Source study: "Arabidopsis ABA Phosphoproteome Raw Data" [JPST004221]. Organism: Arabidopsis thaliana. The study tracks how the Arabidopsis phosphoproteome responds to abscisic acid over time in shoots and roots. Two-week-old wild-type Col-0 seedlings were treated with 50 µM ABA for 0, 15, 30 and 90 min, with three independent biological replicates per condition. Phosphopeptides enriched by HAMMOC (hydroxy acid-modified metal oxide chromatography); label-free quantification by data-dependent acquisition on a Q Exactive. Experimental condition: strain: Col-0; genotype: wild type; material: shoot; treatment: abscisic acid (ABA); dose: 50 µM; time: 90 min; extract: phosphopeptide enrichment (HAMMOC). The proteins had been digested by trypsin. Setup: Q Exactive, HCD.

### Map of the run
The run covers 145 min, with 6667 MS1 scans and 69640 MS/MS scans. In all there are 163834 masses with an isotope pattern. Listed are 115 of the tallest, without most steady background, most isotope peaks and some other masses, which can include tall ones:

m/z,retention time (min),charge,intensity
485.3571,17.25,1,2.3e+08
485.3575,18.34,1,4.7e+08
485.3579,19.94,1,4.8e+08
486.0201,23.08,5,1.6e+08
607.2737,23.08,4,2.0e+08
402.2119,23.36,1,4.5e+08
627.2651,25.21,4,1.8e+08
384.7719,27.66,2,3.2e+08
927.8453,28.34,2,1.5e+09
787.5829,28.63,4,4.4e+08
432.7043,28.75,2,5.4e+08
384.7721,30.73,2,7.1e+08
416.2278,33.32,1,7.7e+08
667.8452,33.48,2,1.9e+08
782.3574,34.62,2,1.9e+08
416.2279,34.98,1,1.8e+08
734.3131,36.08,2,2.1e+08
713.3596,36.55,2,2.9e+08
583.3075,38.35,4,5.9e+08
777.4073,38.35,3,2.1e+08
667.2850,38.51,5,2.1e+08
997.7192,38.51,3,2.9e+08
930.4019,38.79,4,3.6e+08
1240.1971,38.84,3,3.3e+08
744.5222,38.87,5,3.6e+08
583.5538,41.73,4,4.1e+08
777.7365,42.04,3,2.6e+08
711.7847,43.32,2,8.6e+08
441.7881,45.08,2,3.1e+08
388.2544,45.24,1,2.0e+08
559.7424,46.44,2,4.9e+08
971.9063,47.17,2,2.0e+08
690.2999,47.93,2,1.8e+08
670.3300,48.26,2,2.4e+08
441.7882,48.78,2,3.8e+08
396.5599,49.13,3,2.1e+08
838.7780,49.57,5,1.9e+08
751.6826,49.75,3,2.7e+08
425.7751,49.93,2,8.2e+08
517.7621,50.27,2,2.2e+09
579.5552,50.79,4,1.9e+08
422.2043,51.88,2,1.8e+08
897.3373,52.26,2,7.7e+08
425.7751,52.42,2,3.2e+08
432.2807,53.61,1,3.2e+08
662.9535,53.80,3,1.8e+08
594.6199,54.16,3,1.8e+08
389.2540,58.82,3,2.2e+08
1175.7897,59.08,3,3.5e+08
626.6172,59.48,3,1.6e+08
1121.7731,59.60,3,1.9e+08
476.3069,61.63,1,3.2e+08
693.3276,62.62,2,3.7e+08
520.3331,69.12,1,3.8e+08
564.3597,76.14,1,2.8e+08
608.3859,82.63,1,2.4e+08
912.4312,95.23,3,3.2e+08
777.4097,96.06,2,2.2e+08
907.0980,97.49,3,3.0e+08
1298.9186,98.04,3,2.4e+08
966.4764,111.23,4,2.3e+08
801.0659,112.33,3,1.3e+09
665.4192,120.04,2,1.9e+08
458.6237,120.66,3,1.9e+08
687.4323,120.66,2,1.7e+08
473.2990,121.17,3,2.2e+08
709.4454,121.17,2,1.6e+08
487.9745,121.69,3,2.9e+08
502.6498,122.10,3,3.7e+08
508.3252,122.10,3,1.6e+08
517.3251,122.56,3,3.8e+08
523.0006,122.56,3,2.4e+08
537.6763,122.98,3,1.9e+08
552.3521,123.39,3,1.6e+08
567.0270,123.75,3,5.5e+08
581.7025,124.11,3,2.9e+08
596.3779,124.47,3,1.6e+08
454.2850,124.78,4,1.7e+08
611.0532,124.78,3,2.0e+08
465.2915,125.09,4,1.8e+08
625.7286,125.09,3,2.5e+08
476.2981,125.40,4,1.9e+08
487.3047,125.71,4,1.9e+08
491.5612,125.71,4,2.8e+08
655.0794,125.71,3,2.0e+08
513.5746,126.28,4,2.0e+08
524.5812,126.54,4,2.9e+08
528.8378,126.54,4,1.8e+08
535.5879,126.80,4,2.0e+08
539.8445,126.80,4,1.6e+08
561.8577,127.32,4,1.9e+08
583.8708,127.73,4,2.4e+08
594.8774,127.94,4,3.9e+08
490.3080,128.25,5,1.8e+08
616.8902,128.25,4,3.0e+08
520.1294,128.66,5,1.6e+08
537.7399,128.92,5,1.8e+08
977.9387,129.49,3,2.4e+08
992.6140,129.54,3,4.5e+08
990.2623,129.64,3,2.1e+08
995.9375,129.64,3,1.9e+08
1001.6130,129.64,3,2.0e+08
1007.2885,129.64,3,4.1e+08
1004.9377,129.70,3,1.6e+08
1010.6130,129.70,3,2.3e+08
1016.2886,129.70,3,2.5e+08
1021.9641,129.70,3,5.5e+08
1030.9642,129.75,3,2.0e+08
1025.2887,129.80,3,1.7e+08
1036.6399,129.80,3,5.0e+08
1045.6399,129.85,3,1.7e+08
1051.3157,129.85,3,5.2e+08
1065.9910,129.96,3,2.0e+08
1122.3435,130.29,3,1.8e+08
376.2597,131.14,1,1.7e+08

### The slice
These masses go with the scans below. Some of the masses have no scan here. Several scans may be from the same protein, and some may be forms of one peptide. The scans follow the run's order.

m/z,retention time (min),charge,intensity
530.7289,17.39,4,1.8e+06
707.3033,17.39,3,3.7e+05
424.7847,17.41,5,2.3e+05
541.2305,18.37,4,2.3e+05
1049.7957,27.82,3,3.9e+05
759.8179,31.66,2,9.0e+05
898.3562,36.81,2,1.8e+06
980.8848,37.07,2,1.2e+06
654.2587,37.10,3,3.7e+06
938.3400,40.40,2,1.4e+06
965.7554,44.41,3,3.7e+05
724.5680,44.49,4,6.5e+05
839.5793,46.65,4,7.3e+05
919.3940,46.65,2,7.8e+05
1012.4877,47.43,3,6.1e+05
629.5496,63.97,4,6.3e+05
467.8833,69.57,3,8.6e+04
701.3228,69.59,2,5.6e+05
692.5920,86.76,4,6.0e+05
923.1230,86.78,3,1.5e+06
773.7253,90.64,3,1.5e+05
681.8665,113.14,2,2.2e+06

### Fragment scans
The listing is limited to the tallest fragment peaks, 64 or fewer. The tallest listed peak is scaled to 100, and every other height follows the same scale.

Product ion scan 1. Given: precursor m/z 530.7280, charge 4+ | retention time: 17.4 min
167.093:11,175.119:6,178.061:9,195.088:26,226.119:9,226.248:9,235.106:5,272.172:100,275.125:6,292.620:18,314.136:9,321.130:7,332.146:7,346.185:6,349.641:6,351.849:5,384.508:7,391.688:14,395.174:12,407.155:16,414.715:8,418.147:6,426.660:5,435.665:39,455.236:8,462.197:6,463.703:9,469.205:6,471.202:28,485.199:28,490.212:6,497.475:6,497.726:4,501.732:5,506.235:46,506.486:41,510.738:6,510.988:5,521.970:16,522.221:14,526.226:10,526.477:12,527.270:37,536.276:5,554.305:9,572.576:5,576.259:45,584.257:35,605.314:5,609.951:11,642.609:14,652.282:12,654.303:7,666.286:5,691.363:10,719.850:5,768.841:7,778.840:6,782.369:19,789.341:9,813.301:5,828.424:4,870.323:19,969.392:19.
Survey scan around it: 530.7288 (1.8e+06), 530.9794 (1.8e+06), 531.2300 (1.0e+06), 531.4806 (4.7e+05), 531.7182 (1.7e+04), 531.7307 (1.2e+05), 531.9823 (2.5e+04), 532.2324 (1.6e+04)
Rank 1: GHHHDGGDGVPQHHVNS(+79.97)PR [99%]
Ion assignments:
167.093 a2
175.119 y1
195.088 b2
226.119 int. PQ
235.106 b4++
272.172 y2
275.125 int. HH
292.620 b5++
314.136 b3-H2O
321.130 b6++
332.146 b3
346.185 y6-H3PO4++
349.641 b7++
384.508 y9+++
395.174 y6++
407.155 b8++
414.715 y7-H3PO4++
426.660 b9-H2O++
435.665 b9++
455.236 y4-H3PO4
463.703 y7++
469.205 b4
485.199 b10++
490.212 b14+++
506.235 precursor-H3PO4++++
506.486 precursor-H3PO4++++ 13C
526.226 precursor-H2O++++
526.477 precursor-NH3++++
527.270 y9-H3PO4++
554.305 y5-H3PO4
576.259 y9++
605.314 y11-H3PO4++
642.609 y17+++
652.282 y5
654.303 y11++
666.286 b13++
691.363 y6-H3PO4
719.850 y14-H3PO4++
768.841 y14++
789.341 y6
813.301 b8
828.424 y7-H3PO4
870.323 b9
969.392 b10

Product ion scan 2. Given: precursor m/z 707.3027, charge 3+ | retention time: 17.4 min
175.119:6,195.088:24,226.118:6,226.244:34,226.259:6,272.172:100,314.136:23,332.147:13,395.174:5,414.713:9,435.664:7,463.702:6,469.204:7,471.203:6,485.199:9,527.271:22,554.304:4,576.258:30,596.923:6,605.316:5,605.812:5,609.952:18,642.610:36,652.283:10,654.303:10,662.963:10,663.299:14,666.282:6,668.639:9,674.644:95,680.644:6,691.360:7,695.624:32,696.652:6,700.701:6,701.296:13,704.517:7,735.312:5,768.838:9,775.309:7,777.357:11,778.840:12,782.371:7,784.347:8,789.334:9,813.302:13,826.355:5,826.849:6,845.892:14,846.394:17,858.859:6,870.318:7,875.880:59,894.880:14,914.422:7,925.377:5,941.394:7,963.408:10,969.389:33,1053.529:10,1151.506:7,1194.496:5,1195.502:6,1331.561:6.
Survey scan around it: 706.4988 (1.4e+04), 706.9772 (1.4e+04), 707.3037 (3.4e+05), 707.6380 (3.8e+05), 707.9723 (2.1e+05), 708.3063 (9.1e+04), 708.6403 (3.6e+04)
The same neutral mass as scan 1, at another charge and at about the same time. Shared peaks include that scan's y5, y6, y6++, y7++, y9++, y11++, y14++ and y17+++.
Rank 1: GHHHDGGDGVPQHHVNS(+79.97)PR [99%]
Ion assignments:
175.119 y1
195.088 b2
226.118 int. PQ
272.172 y2
314.136 b3-H2O
332.147 b3
395.174 y6++
414.713 y7-H3PO4++
435.664 b9++
463.702 y7++
469.204 b4
485.199 b10++
527.271 y9-H3PO4++
554.304 y5-H3PO4
576.258 y9++
596.923 y16+++
605.316 y11-H3PO4++
605.812 y11-H3PO4++ 13C
642.610 y17+++
652.283 y5
654.303 y11++
666.282 b13++
674.644 precursor-H3PO4+++
691.360 y6-H3PO4
701.296 precursor-H2O+++
768.838 y14++
777.357 y15-H3PO4++
784.347 b15++
789.334 y6
813.302 b8
826.355 y15++
826.849 y15++ 13C
845.892 y16-H3PO4++
846.394 y16-H3PO4++ 13C
870.318 b9
875.880 b17-H3PO4++
894.880 y16++
914.422 y17-H3PO4++
941.394 a10
963.408 y17++
969.389 b10
1053.529 y9-H3PO4
1151.506 y9
1194.496 b12
1195.502 b12 13C
1331.561 b13

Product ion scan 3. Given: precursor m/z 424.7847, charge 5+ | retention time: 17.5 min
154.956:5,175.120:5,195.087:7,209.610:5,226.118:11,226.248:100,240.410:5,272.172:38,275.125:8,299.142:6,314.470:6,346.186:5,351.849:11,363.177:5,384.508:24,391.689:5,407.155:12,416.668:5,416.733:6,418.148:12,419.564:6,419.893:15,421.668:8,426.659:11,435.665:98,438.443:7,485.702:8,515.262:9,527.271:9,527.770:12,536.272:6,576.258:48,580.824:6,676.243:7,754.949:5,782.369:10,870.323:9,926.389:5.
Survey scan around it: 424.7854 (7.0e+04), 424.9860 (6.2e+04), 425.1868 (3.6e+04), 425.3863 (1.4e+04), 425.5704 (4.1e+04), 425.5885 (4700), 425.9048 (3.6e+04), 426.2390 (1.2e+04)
The same neutral mass as scan 2, in a different charge state and at about the same time. Recurring here: that scan's b2, b9, b9++, y1, y2 and y9++.
Rank 1: GHHHDGGDGVPQHHVNS(+79.97)PR [90%]
Ion assignments:
175.120 y1
195.087 b2
226.118 int. PQ
272.172 y2
275.125 int. HH
346.186 y6-H3PO4++
363.177 int. PQH
384.508 y9+++
407.155 b8++
426.659 b9-H2O++
435.665 b9++
527.271 y9-H3PO4++
527.770 y9-H3PO4++ 13C
576.258 y9++
870.323 b9

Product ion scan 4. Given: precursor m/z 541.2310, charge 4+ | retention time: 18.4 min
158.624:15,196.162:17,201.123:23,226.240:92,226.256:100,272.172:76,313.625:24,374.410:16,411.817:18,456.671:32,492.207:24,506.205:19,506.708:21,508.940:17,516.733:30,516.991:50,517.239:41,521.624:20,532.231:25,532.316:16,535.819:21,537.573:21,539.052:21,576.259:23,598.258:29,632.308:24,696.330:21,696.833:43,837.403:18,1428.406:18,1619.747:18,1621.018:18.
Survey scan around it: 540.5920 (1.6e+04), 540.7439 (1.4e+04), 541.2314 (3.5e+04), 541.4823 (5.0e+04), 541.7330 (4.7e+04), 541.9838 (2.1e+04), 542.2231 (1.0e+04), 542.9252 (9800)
Relative to scan 3, this peptide measures about 42.01 Da heavier. Shared peaks include that scan's y2 and y9++. Shifted by that mass, divided by the ion's charge: that scan's b9++ to 456.671.
Rank 1: (+42.01)-GHHHDGGDGVPQHHVNS(+79.97)PR [60%]; alternatively something unlisted [40%]
Ion assignments:
272.172 y2
313.625 b5++
456.671 b9++
506.205 b10++
506.708 b10++ 13C
516.733 precursor-H3PO4++++
576.259 y9++

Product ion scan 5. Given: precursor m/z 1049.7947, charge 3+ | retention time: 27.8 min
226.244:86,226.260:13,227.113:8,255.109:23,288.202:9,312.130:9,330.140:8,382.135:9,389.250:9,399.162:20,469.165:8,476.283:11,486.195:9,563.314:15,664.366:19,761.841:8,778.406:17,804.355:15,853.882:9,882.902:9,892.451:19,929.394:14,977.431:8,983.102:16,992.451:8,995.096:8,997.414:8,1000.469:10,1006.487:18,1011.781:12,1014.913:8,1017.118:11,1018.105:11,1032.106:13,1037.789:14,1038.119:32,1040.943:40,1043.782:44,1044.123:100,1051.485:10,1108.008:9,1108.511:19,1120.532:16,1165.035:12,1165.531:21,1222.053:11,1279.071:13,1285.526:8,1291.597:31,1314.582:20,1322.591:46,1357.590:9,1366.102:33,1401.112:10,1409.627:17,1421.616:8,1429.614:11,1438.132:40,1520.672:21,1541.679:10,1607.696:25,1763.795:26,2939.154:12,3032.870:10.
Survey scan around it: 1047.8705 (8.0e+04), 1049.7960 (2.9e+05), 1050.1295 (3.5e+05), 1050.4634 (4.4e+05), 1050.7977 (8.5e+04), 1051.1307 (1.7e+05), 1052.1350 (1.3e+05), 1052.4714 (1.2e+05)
Rank 1: GGSAGSSSNNNNTHVGVSGGDGNNNNNTSSTLR [99%]
Ion assignments:
255.109 b4-H2O
288.202 y2
312.130 b5-H2O
330.140 b5
389.250 y3
399.162 b6-H2O
476.283 y4
486.195 b7-H2O
563.314 y5
664.366 y6
761.841 b17-H2O++
778.406 y7
804.355 y16++
853.882 y17++
892.451 y8
1000.469 y20++
1006.487 y9
1011.781 y31+++
1043.782 precursor-H2O+++
1044.123 precursor-NH3+++
1108.008 y22++
1108.511 y22++ 13C
1120.532 y10
1165.035 y23++
1165.531 y23++ 13C
1222.053 y24++
1279.071 y25++
1285.526 b14
1291.597 y12
1322.591 y26++
1357.590 y27-NH3++
1366.102 y27++
1401.112 y28-NH3++
1409.627 y28++
1429.614 y29-NH3++
1438.132 y29++
1520.672 y15
1607.696 y16
1763.795 y18

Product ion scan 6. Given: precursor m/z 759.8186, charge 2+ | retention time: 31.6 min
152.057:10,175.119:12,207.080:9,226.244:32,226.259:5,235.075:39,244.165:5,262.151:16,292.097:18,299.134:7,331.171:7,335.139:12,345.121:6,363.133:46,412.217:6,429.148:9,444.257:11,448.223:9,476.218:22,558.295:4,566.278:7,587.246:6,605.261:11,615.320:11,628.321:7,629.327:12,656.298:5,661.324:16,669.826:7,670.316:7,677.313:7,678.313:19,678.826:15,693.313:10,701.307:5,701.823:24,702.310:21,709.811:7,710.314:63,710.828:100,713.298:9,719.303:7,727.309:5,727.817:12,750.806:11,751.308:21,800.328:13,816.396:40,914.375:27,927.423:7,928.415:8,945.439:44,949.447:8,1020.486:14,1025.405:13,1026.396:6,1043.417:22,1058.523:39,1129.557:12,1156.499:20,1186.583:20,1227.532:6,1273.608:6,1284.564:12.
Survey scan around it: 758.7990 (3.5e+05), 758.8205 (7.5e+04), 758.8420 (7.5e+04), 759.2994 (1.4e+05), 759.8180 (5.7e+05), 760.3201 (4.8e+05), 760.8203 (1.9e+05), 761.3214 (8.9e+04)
Rank 1: M(+15.99)SGALENSGNLS(+79.97)SR [95%]
Ion assignments:
175.119 y1
207.080 a2
235.075 b2
262.151 y2
292.097 b3
299.134 b4-CH4SO
331.171 y3-H3PO4
335.139 a4
345.121 b4-H2O
363.133 b4
412.217 b5-CH4SO
429.148 y3
444.257 y4-H3PO4
448.223 a5
476.218 b5
558.295 y5-H3PO4
587.246 b6-H2O
605.261 b6
615.320 y6-H3PO4
710.828 precursor-H3PO4++
713.298 y6
719.303 b7
727.817 precursor-CH4SO++
750.806 precursor-H2O++
751.308 precursor-NH3++
800.328 y7
816.396 y8-H3PO4
914.375 y8
945.439 y9-H3PO4
1025.405 y9-H2O
1026.396 y9-NH3
1043.417 y9
1058.523 y10-H3PO4
1129.557 y11-H3PO4
1156.499 y10
1186.583 y12-H3PO4
1227.532 y11
1273.608 y13-H3PO4
1284.564 y12

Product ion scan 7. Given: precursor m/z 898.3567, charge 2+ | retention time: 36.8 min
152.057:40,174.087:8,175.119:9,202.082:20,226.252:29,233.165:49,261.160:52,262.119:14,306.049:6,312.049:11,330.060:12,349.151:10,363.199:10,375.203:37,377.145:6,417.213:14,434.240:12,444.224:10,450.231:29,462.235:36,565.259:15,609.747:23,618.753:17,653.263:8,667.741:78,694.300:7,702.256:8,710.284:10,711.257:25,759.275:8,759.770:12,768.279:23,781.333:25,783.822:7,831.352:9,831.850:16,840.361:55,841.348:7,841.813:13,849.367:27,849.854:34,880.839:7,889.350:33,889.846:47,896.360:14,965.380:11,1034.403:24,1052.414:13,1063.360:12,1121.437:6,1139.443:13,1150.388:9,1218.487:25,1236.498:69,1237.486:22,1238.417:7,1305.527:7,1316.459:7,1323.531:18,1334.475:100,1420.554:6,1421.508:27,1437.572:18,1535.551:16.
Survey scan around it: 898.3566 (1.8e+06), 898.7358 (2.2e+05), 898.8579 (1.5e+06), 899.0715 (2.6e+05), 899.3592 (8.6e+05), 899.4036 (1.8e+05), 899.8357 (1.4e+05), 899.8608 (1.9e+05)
Rank 1: IFNSPSSS(+79.97)DSEDSSTR [98%]
Ion assignments:
174.087 int. NS-CO
175.119 y1
202.082 int. NS
233.165 a2
261.160 b2
262.119 int. FN
349.151 int. FNS
363.199 y3
375.203 b3
434.240 a4
444.224 b4-H2O
450.231 y4
462.235 b4
565.259 y5
618.753 y12-H3PO4++
667.741 y12++
694.300 y6
702.256 y13-H2O++
711.257 y13++
759.275 y14-H2O++
759.770 y14-NH3++
768.279 y14++
781.333 y7
841.813 y15++
849.367 precursor-H3PO4++
889.350 precursor-H2O++
889.846 precursor-NH3++
896.360 y8
965.380 y9-H3PO4
1052.414 y10-H3PO4
1063.360 y9
1139.443 y11-H3PO4
1150.388 y10
1236.498 y12-H3PO4
1316.459 y12-H2O
1323.531 y13-H3PO4
1334.475 y12
1421.508 y13
1437.572 y14-H3PO4
1535.551 y14

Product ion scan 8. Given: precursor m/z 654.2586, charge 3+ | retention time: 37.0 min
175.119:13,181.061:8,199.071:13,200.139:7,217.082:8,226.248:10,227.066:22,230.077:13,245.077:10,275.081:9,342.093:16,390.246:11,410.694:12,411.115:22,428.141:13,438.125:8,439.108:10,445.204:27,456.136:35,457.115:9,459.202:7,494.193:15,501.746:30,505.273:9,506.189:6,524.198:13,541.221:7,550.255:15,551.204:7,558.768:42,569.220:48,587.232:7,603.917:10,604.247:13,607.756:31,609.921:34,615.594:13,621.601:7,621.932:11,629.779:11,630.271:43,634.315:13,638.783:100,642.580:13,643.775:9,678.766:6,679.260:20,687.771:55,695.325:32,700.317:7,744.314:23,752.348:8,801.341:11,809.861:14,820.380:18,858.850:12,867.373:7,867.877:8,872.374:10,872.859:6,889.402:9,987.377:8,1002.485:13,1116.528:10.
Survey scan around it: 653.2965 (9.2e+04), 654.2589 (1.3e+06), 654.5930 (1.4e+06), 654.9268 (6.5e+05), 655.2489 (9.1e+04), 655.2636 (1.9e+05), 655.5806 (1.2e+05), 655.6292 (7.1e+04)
Rank 1: EDDNLC(+57.02)NLS(+79.97)GEEDSKR [99%]
Ion assignments:
175.119 y1
217.082 a2
227.066 b2-H2O
230.077 int. DN
245.077 b2
275.081 int. C(+57.02)N
342.093 b3-H2O
390.246 y3
410.694 y7++
445.204 y8-H3PO4++
456.136 b4-H2O
457.115 b4-NH3
494.193 y8++
501.746 y9-H3PO4++
505.273 y4
558.768 y10-H3PO4++
569.220 b5-H2O
587.232 b5
607.756 y10++
621.601 precursor-H3PO4+++
621.932 precursor-H3PO4+++ 13C
634.315 y5
638.783 y11-H3PO4++
678.766 y11-H2O++
679.260 y11-NH3++
687.771 y11++
695.325 y12-H3PO4++
744.314 y12++
752.348 y13-H3PO4++
801.341 y13++
809.861 y14-H3PO4++
820.380 y7
858.850 y14++
867.373 y15-H3PO4++
867.877 y15-H3PO4++ 13C
889.402 y8-H3PO4
987.377 y8
1002.485 y9-H3PO4
1116.528 y10-H3PO4

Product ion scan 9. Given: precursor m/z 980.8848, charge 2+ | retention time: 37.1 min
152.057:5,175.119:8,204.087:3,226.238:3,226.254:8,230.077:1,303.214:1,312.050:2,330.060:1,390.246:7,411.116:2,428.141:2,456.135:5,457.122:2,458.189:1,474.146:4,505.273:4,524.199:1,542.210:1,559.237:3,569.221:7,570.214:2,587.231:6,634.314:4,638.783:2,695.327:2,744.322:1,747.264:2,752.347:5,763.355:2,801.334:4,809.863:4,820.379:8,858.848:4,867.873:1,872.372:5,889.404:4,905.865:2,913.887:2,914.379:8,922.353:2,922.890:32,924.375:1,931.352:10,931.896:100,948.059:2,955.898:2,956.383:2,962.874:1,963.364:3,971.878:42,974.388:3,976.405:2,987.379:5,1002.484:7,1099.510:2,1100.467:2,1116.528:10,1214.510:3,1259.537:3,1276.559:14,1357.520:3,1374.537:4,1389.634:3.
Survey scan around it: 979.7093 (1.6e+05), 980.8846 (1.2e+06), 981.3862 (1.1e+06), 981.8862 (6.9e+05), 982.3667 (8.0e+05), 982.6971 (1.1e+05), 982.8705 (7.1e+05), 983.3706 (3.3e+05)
The same neutral mass as scan 8, at another charge and at about the same time. Shared peaks include that scan's y1, y3, y4, y5, y7, y8, y13++ and y14++.
Rank 1: EDDNLC(+57.02)NLS(+79.97)GEEDSKR [99%]
Ion assignments:
175.119 y1
230.077 int. DN
303.214 y2
390.246 y3
456.135 b4-H2O
457.122 b4-NH3
458.189 int. DDNL
474.146 b4
505.273 y4
559.237 a5
569.221 b5-H2O
587.231 b5
634.314 y5
638.783 y11-H3PO4++
695.327 y12-H3PO4++
747.264 b6
752.347 y13-H3PO4++
763.355 y6
801.334 y13++
809.863 y14-H3PO4++
820.379 y7
858.848 y14++
889.404 y8-H3PO4
931.896 precursor-H3PO4++
956.383 b8-H2O
971.878 precursor-H2O++
974.388 b8
987.379 y8
1002.484 y9-H3PO4
1100.467 y9
1116.528 y10-H3PO4
1214.510 y10
1276.559 y11-H3PO4
1357.520 y11-NH3
1374.537 y11
1389.634 y12-H3PO4

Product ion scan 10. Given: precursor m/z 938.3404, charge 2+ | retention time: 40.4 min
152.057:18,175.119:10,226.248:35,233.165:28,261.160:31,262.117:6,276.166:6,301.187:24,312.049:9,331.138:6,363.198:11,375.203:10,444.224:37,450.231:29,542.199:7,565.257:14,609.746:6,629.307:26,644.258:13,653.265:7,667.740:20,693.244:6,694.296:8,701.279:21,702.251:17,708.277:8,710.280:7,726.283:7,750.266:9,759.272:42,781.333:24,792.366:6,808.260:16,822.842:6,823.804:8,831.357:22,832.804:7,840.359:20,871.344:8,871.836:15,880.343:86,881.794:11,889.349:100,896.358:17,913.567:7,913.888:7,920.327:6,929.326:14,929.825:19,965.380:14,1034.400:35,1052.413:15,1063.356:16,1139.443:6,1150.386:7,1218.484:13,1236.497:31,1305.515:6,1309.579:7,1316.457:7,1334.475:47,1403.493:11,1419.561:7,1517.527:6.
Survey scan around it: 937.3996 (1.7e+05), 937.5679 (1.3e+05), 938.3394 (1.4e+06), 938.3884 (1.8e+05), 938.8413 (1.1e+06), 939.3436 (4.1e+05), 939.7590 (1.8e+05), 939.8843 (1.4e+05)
Relative to scan 7, this peptide measures about 79.97 Da heavier. Shared peaks include that scan's y5, y6, y7, y8, y9, y10, y12 and y12++. Moved by the same mass, divided by the ion's charge: that scan's b4 to 542.199, y14++ to 808.260, y15++ to 881.794.
Rank 1: IFNS(+79.97)PSSS(+79.97)DSEDSSTR [98%]
Ion assignments:
175.119 y1
233.165 a2
261.160 b2
262.117 int. FN
276.166 y2
363.198 y3
375.203 b3
444.224 b4-H3PO4
450.231 y4
542.199 b4
565.257 y5
667.740 y12++
694.296 y6
702.251 y13-H3PO4++
708.277 b6-H2O
726.283 b6
759.272 y14-H3PO4++
781.333 y7
808.260 y14++
832.804 y15-H3PO4++
881.794 y15++
889.349 precursor-H3PO4++
896.358 y8
929.326 precursor-H2O++
929.825 precursor-NH3++
965.380 y9-H3PO4
1052.413 y10-H3PO4
1063.356 y9
1139.443 y11-H3PO4
1150.386 y10
1236.497 y12-H3PO4
1316.457 y12-H2O
1334.475 y12
1403.493 y13-H3PO4
1517.527 y14-H3PO4

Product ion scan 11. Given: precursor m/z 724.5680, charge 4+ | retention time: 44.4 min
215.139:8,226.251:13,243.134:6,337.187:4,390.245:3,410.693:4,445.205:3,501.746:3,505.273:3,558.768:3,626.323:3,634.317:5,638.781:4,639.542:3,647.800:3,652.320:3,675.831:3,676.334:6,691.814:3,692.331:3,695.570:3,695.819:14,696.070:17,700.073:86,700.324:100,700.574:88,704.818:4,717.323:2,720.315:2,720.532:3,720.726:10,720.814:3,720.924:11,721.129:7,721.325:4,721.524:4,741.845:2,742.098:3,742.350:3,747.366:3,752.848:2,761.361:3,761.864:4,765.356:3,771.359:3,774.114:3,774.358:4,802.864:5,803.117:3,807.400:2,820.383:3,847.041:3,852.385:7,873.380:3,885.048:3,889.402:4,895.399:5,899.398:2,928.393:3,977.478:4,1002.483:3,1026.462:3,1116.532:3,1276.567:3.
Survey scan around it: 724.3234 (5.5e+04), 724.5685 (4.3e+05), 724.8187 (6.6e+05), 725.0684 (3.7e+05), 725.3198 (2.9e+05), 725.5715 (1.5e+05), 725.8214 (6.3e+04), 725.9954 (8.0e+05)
Compared with scan 9, this peptide measures about 934.49 Da heavier. Recurring here: that scan's y3, y4, y5 and y7.
Rank 1: IENEHLAKEDDNLC(+57.02)NLS(+79.97)GEEDSKR [99%]
Ion assignments:
215.139 a2
243.134 b2
390.245 y3
410.693 y7++
445.205 y8-H3PO4++
501.746 y9-H3PO4++
505.273 y4
558.768 y10-H3PO4++
634.317 y5
638.781 y11-H3PO4++
647.800 b11++
695.819 b12-H2O++
700.073 precursor-H3PO4++++
700.324 precursor-H3PO4++++ 13C
700.574 precursor-H3PO4++++ 13C2
704.818 b12++
720.315 precursor-NH3++++
752.848 b13-NH3++
761.361 b13++
761.864 b13++ 13C
807.400 b7
820.383 y7
847.041 y21+++
885.048 y22+++
889.402 y8-H3PO4
1002.483 y9-H3PO4
1116.532 y10-H3PO4
1276.567 b11-H2O

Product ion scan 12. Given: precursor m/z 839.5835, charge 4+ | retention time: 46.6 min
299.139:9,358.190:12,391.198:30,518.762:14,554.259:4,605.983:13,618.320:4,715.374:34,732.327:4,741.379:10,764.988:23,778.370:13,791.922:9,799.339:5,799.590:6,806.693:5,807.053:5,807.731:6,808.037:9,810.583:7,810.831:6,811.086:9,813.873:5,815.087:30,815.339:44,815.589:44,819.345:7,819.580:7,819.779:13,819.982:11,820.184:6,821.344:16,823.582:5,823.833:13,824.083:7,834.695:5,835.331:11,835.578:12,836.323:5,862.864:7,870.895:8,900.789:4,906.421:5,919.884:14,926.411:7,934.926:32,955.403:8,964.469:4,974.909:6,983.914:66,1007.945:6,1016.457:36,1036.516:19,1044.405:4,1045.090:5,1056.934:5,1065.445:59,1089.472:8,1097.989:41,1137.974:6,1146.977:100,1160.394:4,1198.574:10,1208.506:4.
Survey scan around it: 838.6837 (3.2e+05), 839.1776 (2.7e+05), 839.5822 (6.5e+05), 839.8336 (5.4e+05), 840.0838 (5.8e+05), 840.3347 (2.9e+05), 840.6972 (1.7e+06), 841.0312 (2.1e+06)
Rank 1: SHSENEGY(+79.97)NSSDEHM(+15.99)PC(+57.02)YVPSHPGSGLER [30%]; alternatively S(+79.97)HSENEGYNSSDEHM(+15.99)PC(+57.02)YVPSHPGSGLER [25%]; alternatively something unlisted [45%]
The peaks do not settle the modification site.
Ion assignments for the first candidate:
358.190 y7++
518.762 y10++
618.320 y6
715.374 y7
778.370 y14++
815.087 precursor-H3PO4++++
815.339 precursor-H3PO4++++ 13C
815.589 precursor-H3PO4++++ 13C2
823.582 precursor-CH4SO++++
823.833 precursor-CH4SO++++ 13C
824.083 precursor-CH4SO++++ 13C2
835.331 precursor-NH3++++
835.578 precursor-NH3++++ 13C
900.789 b15++
1036.516 y10
1044.405 y27+++
1160.394 b19++

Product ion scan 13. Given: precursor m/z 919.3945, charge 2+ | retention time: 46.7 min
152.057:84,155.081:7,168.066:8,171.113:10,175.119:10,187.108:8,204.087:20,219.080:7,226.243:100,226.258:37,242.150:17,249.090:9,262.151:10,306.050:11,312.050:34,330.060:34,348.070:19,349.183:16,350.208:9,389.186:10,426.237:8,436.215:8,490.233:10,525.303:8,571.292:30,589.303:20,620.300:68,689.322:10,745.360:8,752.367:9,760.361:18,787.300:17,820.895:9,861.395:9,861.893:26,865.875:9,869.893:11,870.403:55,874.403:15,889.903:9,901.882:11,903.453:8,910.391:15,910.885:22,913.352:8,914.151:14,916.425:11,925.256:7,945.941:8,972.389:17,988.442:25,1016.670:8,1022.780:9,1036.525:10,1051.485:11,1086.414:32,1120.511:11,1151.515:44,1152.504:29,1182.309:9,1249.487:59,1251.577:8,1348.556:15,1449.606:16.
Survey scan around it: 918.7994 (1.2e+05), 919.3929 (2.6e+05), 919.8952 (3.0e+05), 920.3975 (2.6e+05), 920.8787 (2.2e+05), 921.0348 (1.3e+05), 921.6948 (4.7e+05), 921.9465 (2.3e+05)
Rank 1: GLAM(+15.99)TVYNNAS(+79.97)PSSSSR [99%]
Ion assignments:
171.113 b2
175.119 y1
219.080 int. AM(+15.99)
242.150 b3
249.090 int. M(+15.99)T
262.151 y2
349.183 y3
389.186 b4
426.237 b5-CH4SO
436.215 y4
490.233 b5
525.303 b6-CH4SO
571.292 b6-H2O
589.303 b6
620.300 y6
689.322 y7-H3PO4
752.367 b7
760.361 y8-H3PO4
787.300 y7
870.403 precursor-H3PO4++
874.403 y9-H3PO4
910.391 precursor-H2O++
910.885 precursor-NH3++
988.442 y10-H3PO4
1051.485 b10
1086.414 y10
1120.511 b11-H3PO4
1151.515 y11-H3PO4
1249.487 y11
1348.556 y12
1449.606 y13

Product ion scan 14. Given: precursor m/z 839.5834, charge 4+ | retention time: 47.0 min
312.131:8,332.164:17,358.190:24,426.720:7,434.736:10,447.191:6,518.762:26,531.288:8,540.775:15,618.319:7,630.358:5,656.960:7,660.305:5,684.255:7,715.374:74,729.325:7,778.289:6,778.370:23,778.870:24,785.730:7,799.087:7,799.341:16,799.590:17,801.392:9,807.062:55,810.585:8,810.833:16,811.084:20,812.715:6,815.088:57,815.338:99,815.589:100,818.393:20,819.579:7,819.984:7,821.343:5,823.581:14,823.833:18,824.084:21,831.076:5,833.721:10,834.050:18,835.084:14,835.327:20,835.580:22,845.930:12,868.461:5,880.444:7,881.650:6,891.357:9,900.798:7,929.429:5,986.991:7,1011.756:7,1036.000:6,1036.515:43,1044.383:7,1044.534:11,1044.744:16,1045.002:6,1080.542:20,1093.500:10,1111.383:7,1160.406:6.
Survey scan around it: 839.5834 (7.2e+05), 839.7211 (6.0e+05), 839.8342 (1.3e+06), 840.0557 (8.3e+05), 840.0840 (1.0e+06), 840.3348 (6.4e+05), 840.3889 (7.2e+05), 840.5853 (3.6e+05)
Rank 1: SHSENEGY(+79.97)NSSDEHM(+15.99)PC(+57.02)YVPSHPGSGLER [35%]; alternatively SHSENEGYNS(+79.97)SDEHM(+15.99)PC(+57.02)YVPSHPGSGLER [25%]; alternatively SHSENEGYNSS(+79.97)DEHM(+15.99)PC(+57.02)YVPSHPGSGLER [20%]; alternatively something unlisted [20%]
The peaks do not settle the modification site.
Ion assignments for the first candidate:
312.131 b3
358.190 y7++
426.720 y8++
518.762 y10++
618.319 y6
656.960 y17+++
684.255 b6
715.374 y7
778.370 y14++
778.870 y14++ 13C
815.088 precursor-H3PO4++++
815.338 precursor-H3PO4++++ 13C
815.589 precursor-H3PO4++++ 13C2
823.581 precursor-CH4SO++++
823.833 precursor-CH4SO++++ 13C
824.084 precursor-CH4SO++++ 13C2
835.084 precursor-H2O++++
835.327 precursor-NH3++++
835.580 precursor-NH3++++ 13C
891.357 y23+++
900.798 b15++
1036.515 y10
1160.406 b19++

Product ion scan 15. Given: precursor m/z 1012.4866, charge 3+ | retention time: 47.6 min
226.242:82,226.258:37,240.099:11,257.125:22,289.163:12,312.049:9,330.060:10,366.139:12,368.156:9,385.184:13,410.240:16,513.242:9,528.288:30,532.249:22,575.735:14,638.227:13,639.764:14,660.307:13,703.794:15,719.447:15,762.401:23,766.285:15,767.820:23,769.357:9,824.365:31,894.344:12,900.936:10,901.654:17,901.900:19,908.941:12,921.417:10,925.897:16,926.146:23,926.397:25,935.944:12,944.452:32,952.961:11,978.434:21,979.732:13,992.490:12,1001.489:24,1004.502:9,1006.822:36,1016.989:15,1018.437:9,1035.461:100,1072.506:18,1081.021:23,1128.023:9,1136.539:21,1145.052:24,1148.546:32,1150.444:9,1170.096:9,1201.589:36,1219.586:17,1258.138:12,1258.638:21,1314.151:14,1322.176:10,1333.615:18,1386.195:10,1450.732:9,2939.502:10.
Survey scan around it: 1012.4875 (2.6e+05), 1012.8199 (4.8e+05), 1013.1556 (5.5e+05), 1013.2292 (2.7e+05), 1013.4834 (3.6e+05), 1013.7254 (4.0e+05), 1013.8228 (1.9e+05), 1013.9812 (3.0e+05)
Rank 1: no reliable match

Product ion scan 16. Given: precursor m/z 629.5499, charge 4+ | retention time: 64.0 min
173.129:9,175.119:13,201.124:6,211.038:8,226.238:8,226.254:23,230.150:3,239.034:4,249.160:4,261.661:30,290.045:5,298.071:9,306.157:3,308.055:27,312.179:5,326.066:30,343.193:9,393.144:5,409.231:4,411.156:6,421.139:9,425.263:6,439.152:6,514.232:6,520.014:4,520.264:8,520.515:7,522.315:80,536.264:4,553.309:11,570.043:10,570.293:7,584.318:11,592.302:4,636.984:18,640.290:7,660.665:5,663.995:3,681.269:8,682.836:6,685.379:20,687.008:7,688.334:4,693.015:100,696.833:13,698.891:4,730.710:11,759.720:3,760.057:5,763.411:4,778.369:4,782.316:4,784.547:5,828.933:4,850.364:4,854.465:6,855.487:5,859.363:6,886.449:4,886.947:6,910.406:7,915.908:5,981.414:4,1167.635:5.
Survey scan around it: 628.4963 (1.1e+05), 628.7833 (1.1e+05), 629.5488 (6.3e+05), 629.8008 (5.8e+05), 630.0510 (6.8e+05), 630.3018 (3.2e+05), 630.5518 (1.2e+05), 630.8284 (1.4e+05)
Rank 1: unidentified

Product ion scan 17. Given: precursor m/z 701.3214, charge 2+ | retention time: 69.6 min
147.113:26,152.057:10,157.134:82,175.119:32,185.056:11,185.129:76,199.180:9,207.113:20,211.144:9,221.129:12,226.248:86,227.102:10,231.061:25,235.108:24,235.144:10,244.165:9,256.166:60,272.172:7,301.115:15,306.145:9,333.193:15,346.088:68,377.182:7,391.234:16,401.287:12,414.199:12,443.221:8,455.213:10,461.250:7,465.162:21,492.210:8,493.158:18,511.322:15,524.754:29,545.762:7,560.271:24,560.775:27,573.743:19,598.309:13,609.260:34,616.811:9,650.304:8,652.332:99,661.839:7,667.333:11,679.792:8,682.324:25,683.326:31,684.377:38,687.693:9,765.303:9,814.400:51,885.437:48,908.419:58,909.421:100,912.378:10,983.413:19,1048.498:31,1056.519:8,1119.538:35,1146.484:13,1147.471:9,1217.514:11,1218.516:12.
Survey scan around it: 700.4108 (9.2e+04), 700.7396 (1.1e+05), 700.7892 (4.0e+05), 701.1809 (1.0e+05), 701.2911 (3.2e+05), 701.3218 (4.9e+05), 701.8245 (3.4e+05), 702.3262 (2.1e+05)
Rank 1: ALAYAFS(+79.97)HQWK [99%]
Ion assignments:
147.113 y1
157.134 a2
185.129 b2
207.113 int. AY-CO
235.108 int. AY
256.166 b3
306.145 int. AYA
333.193 y2
443.221 y7-H3PO4++
461.250 y3
492.210 y7++
524.754 y8-H3PO4++
560.271 y9-H3PO4++
560.775 y9-H3PO4++ 13C
573.743 y8++
598.309 y4
609.260 y9++
616.811 y10-H3PO4++
652.332 precursor-H3PO4++
667.333 y5-H3PO4
765.303 y5
814.400 y6-H3PO4
885.437 y7-H3PO4
912.378 y6
983.413 y7
1048.498 y8-H3PO4
1119.538 y9-H3PO4
1146.484 y8
1217.514 y9
1218.516 y9 13C

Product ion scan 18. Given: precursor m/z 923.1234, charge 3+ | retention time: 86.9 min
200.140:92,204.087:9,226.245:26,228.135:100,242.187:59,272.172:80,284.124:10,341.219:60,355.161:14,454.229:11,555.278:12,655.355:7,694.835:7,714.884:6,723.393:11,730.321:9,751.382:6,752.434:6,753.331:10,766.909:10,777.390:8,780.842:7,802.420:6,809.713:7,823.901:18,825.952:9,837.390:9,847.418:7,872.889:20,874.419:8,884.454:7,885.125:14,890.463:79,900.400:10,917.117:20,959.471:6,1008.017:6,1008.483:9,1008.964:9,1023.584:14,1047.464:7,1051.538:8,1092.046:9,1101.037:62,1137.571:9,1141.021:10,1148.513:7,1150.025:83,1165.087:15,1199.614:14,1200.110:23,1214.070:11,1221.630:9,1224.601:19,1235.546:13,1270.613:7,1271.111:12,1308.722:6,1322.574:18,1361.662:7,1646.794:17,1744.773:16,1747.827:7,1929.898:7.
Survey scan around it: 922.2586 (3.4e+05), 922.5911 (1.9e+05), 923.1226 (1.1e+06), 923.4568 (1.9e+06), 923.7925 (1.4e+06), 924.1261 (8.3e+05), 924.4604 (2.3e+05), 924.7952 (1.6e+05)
Rank 1: NILKPADAVTPSTHSSTFFSVQS(+79.97)PR [90%]; alternatively NILKPADAVTPSTHSSTFFS(+79.97)VQSPR [10%]
The peaks do not settle the modification site.
Ion assignments for the first candidate:
200.140 a2
228.135 b2
242.187 int. LK
272.172 y2
284.124 int. PAD
341.219 b3
355.161 int. PADA
454.229 int. PADAV
555.278 int. PADAVT
655.355 y6-H3PO4
714.884 b14-NH3++
723.393 b14++
730.321 y12++
752.434 b7
753.331 y6
766.909 b15++
780.842 y13++
802.420 y7-H3PO4
809.713 y22+++
823.901 y15-H3PO4++
872.889 y15++
874.419 y16-H3PO4++
890.463 precursor-H3PO4+++
900.400 y7
917.117 precursor-H2O+++
959.471 y18-H3PO4++
1008.017 b19++
1023.584 b10
1047.464 y8
1051.538 b20++
1101.037 y21-H3PO4++
1137.571 y10-H3PO4
1141.021 y21-H2O++
1148.513 y9
1150.025 y21++
1165.087 b22++
1199.614 b23-H3PO4++
1200.110 b23-H3PO4++ 13C
1214.070 y22++
1221.630 y23-H3PO4++
1224.601 y11-H3PO4
1235.546 y10
1270.613 y23++
1271.111 y23++ 13C
1308.722 b13
1322.574 y11
1361.662 y12-H3PO4
1646.794 y15-H3PO4
1744.773 y15
1747.827 y16-H3PO4

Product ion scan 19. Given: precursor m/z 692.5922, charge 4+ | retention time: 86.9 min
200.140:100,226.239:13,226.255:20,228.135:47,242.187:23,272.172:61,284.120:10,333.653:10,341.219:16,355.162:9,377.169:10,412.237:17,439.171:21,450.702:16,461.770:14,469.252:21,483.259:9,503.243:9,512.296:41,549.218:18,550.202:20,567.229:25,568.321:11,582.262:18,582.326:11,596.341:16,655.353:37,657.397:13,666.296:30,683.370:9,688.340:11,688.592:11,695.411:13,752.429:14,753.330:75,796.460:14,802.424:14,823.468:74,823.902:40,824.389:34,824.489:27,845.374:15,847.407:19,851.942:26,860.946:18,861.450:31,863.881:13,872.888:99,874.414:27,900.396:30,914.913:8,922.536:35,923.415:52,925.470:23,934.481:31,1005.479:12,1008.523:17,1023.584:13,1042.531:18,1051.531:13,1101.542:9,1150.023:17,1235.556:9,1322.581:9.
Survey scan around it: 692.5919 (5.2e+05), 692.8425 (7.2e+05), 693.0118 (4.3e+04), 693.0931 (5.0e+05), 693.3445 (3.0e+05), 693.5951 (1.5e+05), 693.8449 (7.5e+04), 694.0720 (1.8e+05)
Same neutral mass as scan 18, at another charge and at about the same time. The peaks in common include that scan's b20++, y2, y6, y7, y10, y11, y15++ and y21++.
Rank 1: NILKPADAVTPSTHSSTFFSVQS(+79.97)PR [99%]
Ion assignments:
200.140 a2
228.135 b2
242.187 int. LK
272.172 y2
284.120 y4++
333.653 y5++
341.219 b3
355.162 int. PADA
377.169 y6++
412.237 b8++
439.171 y3
450.702 y7++
461.770 b9++
469.252 y4-H3PO4
512.296 b10++
549.218 y4-H2O
550.202 y4-NH3
567.229 y4
568.321 y5-H3PO4
582.262 y15+++
655.353 y6-H3PO4
666.296 y5
688.340 precursor-NH3++++
688.592 precursor-NH3++++ 13C
752.429 b7
753.330 y6
802.424 y7-H3PO4
823.468 b8
823.902 y15-H3PO4++
847.407 y23+++
851.942 b17-H2O++
860.946 b17++
861.450 b17++ 13C
863.881 y15-H2O++
872.888 y15++
900.396 y7
922.536 b9
923.415 y16++
925.470 b18-H2O++
934.481 b18++
1023.584 b10
1042.531 b20-H2O++
1051.531 b20++
1150.023 y21++
1235.556 y10
1322.581 y11

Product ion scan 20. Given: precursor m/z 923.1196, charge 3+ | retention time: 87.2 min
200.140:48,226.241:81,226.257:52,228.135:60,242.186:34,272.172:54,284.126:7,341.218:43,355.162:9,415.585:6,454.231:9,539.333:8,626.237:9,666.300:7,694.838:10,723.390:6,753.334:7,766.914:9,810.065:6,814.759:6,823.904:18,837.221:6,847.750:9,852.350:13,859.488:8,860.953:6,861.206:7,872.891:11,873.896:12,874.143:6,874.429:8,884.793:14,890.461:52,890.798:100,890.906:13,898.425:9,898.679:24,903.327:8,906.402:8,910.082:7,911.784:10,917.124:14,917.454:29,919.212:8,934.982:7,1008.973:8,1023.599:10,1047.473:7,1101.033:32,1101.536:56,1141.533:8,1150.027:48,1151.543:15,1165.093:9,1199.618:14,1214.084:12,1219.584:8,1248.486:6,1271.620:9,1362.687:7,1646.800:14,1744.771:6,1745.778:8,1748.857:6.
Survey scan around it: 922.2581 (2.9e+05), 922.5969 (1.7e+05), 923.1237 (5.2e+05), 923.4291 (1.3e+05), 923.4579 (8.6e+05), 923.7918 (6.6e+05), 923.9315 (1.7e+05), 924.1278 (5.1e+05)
The same neutral mass as scan 19, in a different charge state and at about the same time. The peaks in common include that scan's b3, b10, b17++, y2, y5, y6, y15++ and y21++.
Rank 1: NILKPADAVTPSTHSSTFFSVQS(+79.97)PR [95%]
Ion assignments:
200.140 a2
228.135 b2
242.186 int. LK
272.172 y2
284.126 int. PAD
341.218 b3
355.162 int. PADA
454.231 int. PADAV
666.300 y5
723.390 b14++
753.334 y6
766.914 b15++
823.904 y15-H3PO4++
860.953 b17++
872.891 y15++
874.429 y16-H3PO4++
890.461 precursor-H3PO4+++
890.798 precursor-H3PO4+++ 13C
917.124 precursor-H2O+++
917.454 precursor-NH3+++
1023.599 b10
1047.473 y8
1101.033 y21-H3PO4++
1101.536 y21-H3PO4++ 13C
1141.533 y21-NH3++
1150.027 y21++
1165.093 b22++
1199.618 b23-H3PO4++
1214.084 y22++
1646.800 y15-H3PO4
1744.771 y15
1745.778 y15 13C

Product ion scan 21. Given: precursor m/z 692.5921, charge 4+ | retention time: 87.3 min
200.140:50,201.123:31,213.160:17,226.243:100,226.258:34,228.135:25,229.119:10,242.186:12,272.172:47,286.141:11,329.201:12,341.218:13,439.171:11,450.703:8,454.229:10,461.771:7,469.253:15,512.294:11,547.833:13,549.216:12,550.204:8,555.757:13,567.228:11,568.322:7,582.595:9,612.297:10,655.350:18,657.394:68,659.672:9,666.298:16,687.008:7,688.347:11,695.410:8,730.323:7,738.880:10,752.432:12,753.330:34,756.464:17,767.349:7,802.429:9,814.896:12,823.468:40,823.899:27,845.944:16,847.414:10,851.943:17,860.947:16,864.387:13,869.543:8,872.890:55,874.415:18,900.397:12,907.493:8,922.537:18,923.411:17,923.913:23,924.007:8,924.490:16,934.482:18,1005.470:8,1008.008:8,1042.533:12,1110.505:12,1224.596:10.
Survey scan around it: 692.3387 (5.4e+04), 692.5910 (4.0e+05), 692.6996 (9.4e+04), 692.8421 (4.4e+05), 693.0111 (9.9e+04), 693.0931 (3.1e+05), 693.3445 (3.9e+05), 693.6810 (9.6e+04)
The same precursor as scan 19 and at about the same time. Recurring here: that scan's y4, y5, y6, y7, y7++, y15++, y16++ and y23+++.
Rank 1: NILKPADAVTPSTHSSTFFSVQS(+79.97)PR [99%]
Ion assignments:
200.140 a2
201.123 int. VT
228.135 b2
242.186 int. LK
272.172 y2
286.141 int. DAV
341.218 b3
439.171 y3
450.703 y7++
454.229 int. PADAV
461.771 b9++
469.253 y4-H3PO4
512.294 b10++
549.216 y4-H2O
550.204 y4-NH3
567.228 y4
568.322 y5-H3PO4
655.350 y6-H3PO4
666.298 y5
730.323 y12++
752.432 b7
753.330 y6
802.429 y7-H3PO4
823.468 b8
823.899 y15-H3PO4++
847.414 y23+++
851.943 b17-H2O++
860.947 b17++
872.890 y15++
900.397 y7
922.537 b9
923.411 y16++
923.913 y16++ 13C
934.482 b18++
1008.008 b19++
1042.533 b20-H2O++
1224.596 y11-H3PO4

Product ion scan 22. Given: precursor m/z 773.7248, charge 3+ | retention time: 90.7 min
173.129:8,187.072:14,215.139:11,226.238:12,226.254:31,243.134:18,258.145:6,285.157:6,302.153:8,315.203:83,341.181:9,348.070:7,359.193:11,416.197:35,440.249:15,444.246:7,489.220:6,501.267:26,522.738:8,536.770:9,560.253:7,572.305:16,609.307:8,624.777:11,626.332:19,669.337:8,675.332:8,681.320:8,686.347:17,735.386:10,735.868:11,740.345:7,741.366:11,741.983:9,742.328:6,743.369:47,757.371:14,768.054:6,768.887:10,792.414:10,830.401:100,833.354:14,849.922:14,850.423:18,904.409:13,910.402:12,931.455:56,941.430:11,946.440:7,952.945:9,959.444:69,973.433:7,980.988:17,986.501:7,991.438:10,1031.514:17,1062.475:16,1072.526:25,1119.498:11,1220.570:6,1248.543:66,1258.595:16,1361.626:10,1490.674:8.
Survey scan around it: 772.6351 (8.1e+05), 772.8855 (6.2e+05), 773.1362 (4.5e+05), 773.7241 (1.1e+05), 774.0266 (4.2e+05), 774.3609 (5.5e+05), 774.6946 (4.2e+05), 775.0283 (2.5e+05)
Rank 1: SGLTVYDIAC(+57.02)GAHHTALLTYR [90%]
Ion assignments:
258.145 b3
341.181 b4-H2O
359.193 b4
440.249 b5-H2O
735.868 y13++
768.054 precursor-NH3+++
792.414 y14++
849.922 y15++
850.423 y15++ 13C
931.455 y16++
980.988 y17++
1031.514 y18++
Probable second peptide in the scan: MGINPIMM(+15.99)SAGELESGNAGEPAK [z=3] - b3 302.153, y3 315.203, b4 416.197, y4 444.246, y5 501.267, y6 572.305, b6 626.332, y7 686.347, y8 743.369, b7 757.371, y9 830.401, b8 904.409, y10 959.444, b9 991.438, b10 1062.475, y11 1072.526, b11 1119.498, b12 1248.543, y13 1258.595, b13 1361.626, b14 1490.674

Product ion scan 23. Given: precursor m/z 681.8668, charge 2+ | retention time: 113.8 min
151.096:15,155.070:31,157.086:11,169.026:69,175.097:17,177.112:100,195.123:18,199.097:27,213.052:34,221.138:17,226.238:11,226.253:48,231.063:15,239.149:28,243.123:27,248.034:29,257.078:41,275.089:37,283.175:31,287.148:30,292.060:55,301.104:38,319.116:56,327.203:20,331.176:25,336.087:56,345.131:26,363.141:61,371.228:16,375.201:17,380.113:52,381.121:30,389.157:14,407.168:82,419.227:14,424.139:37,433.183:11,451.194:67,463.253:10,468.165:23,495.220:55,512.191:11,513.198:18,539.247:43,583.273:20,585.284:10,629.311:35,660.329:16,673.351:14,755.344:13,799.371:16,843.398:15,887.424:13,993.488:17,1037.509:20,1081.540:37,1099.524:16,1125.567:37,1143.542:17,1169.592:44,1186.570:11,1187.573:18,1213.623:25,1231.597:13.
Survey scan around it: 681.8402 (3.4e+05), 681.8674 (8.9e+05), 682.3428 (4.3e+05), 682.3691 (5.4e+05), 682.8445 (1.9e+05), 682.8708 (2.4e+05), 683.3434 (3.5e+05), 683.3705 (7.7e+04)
Rank 1: unidentified

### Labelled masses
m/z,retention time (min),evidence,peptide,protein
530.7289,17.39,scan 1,GHHHDGGDGVPQHHVNS(+79.97)PR,OFUT35
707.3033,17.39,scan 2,GHHHDGGDGVPQHHVNS(+79.97)PR,OFUT35
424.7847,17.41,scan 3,GHHHDGGDGVPQHHVNS(+79.97)PR,OFUT35
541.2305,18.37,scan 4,(+42.01)-GHHHDGGDGVPQHHVNS(+79.97)PR (uncertain),"OFUT35, if the peptide is right"
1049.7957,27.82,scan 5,GGSAGSSSNNNNTHVGVSGGDGNNNNNTSSTLR,OFUT35
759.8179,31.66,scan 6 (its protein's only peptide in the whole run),M(+15.99)SGALENSGNLS(+79.97)SR,CKL12 (rests on one peptide)
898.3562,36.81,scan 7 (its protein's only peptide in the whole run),IFNSPSSS(+79.97)DSEDSSTR,Gb|AAF19572.1 (Q9FF64) (rests on one peptide)
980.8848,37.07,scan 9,EDDNLC(+57.02)NLS(+79.97)GEEDSKR,At1g51745
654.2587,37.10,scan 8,EDDNLC(+57.02)NLS(+79.97)GEEDSKR,At1g51745
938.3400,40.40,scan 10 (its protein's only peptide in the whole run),IFNS(+79.97)PSSS(+79.97)DSEDSSTR,Gb|AAF19572.1 (Q9FF64) (rests on one peptide)
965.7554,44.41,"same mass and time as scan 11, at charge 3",IENEHLAKEDDNLC(+57.02)NLS(+79.97)GEEDSKR,At1g51745
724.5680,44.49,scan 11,IENEHLAKEDDNLC(+57.02)NLS(+79.97)GEEDSKR,At1g51745
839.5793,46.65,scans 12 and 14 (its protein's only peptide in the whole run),SHSENEGY(+79.97)NSSDEHM(+15.99)PC(+57.02)YVPSHPGSGLER (site uncertain),OTU6 (rests on one peptide)
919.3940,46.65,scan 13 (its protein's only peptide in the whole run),GLAM(+15.99)TVYNNAS(+79.97)PSSSSR,SUVR1 (rests on one peptide)
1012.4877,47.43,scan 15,not assigned,-
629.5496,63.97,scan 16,not assigned,-
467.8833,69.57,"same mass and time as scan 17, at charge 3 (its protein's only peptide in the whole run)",ALAYAFS(+79.97)HQWK,IQD9 (rests on one peptide)
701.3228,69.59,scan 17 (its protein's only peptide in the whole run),ALAYAFS(+79.97)HQWK,IQD9 (rests on one peptide)
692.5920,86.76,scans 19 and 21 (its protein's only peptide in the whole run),NILKPADAVTPSTHSSTFFSVQS(+79.97)PR,AP-5 complex subunit beta-like protein (Q9LT22) (rests on one peptide)
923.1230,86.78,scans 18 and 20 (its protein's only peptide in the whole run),NILKPADAVTPSTHSSTFFSVQS(+79.97)PR,AP-5 complex subunit beta-like protein (Q9LT22) (rests on one peptide)
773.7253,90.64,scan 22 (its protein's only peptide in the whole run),SGLTVYDIAC(+57.02)GAHHTALLTYR,Regulator of chromosome condensation (RCC1) family protein (A0A5S9Y3Q2) (rests on one peptide)
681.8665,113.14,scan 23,not assigned,-

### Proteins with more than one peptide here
- Scans 1, 2, 3 and 5: 2 peptides of O-fucosyltransferase 35 (OFUT35, Q94BY4). These scans cover residues 2-20 and 35-67 of its 652 residues. Scan 4 may belong here too.
- Scans 8, 9 and 11: 2 peptides of Uncharacterized protein At1g51745 (At1g51745, P59278). These scans cover residues 115-138 of its 597 residues.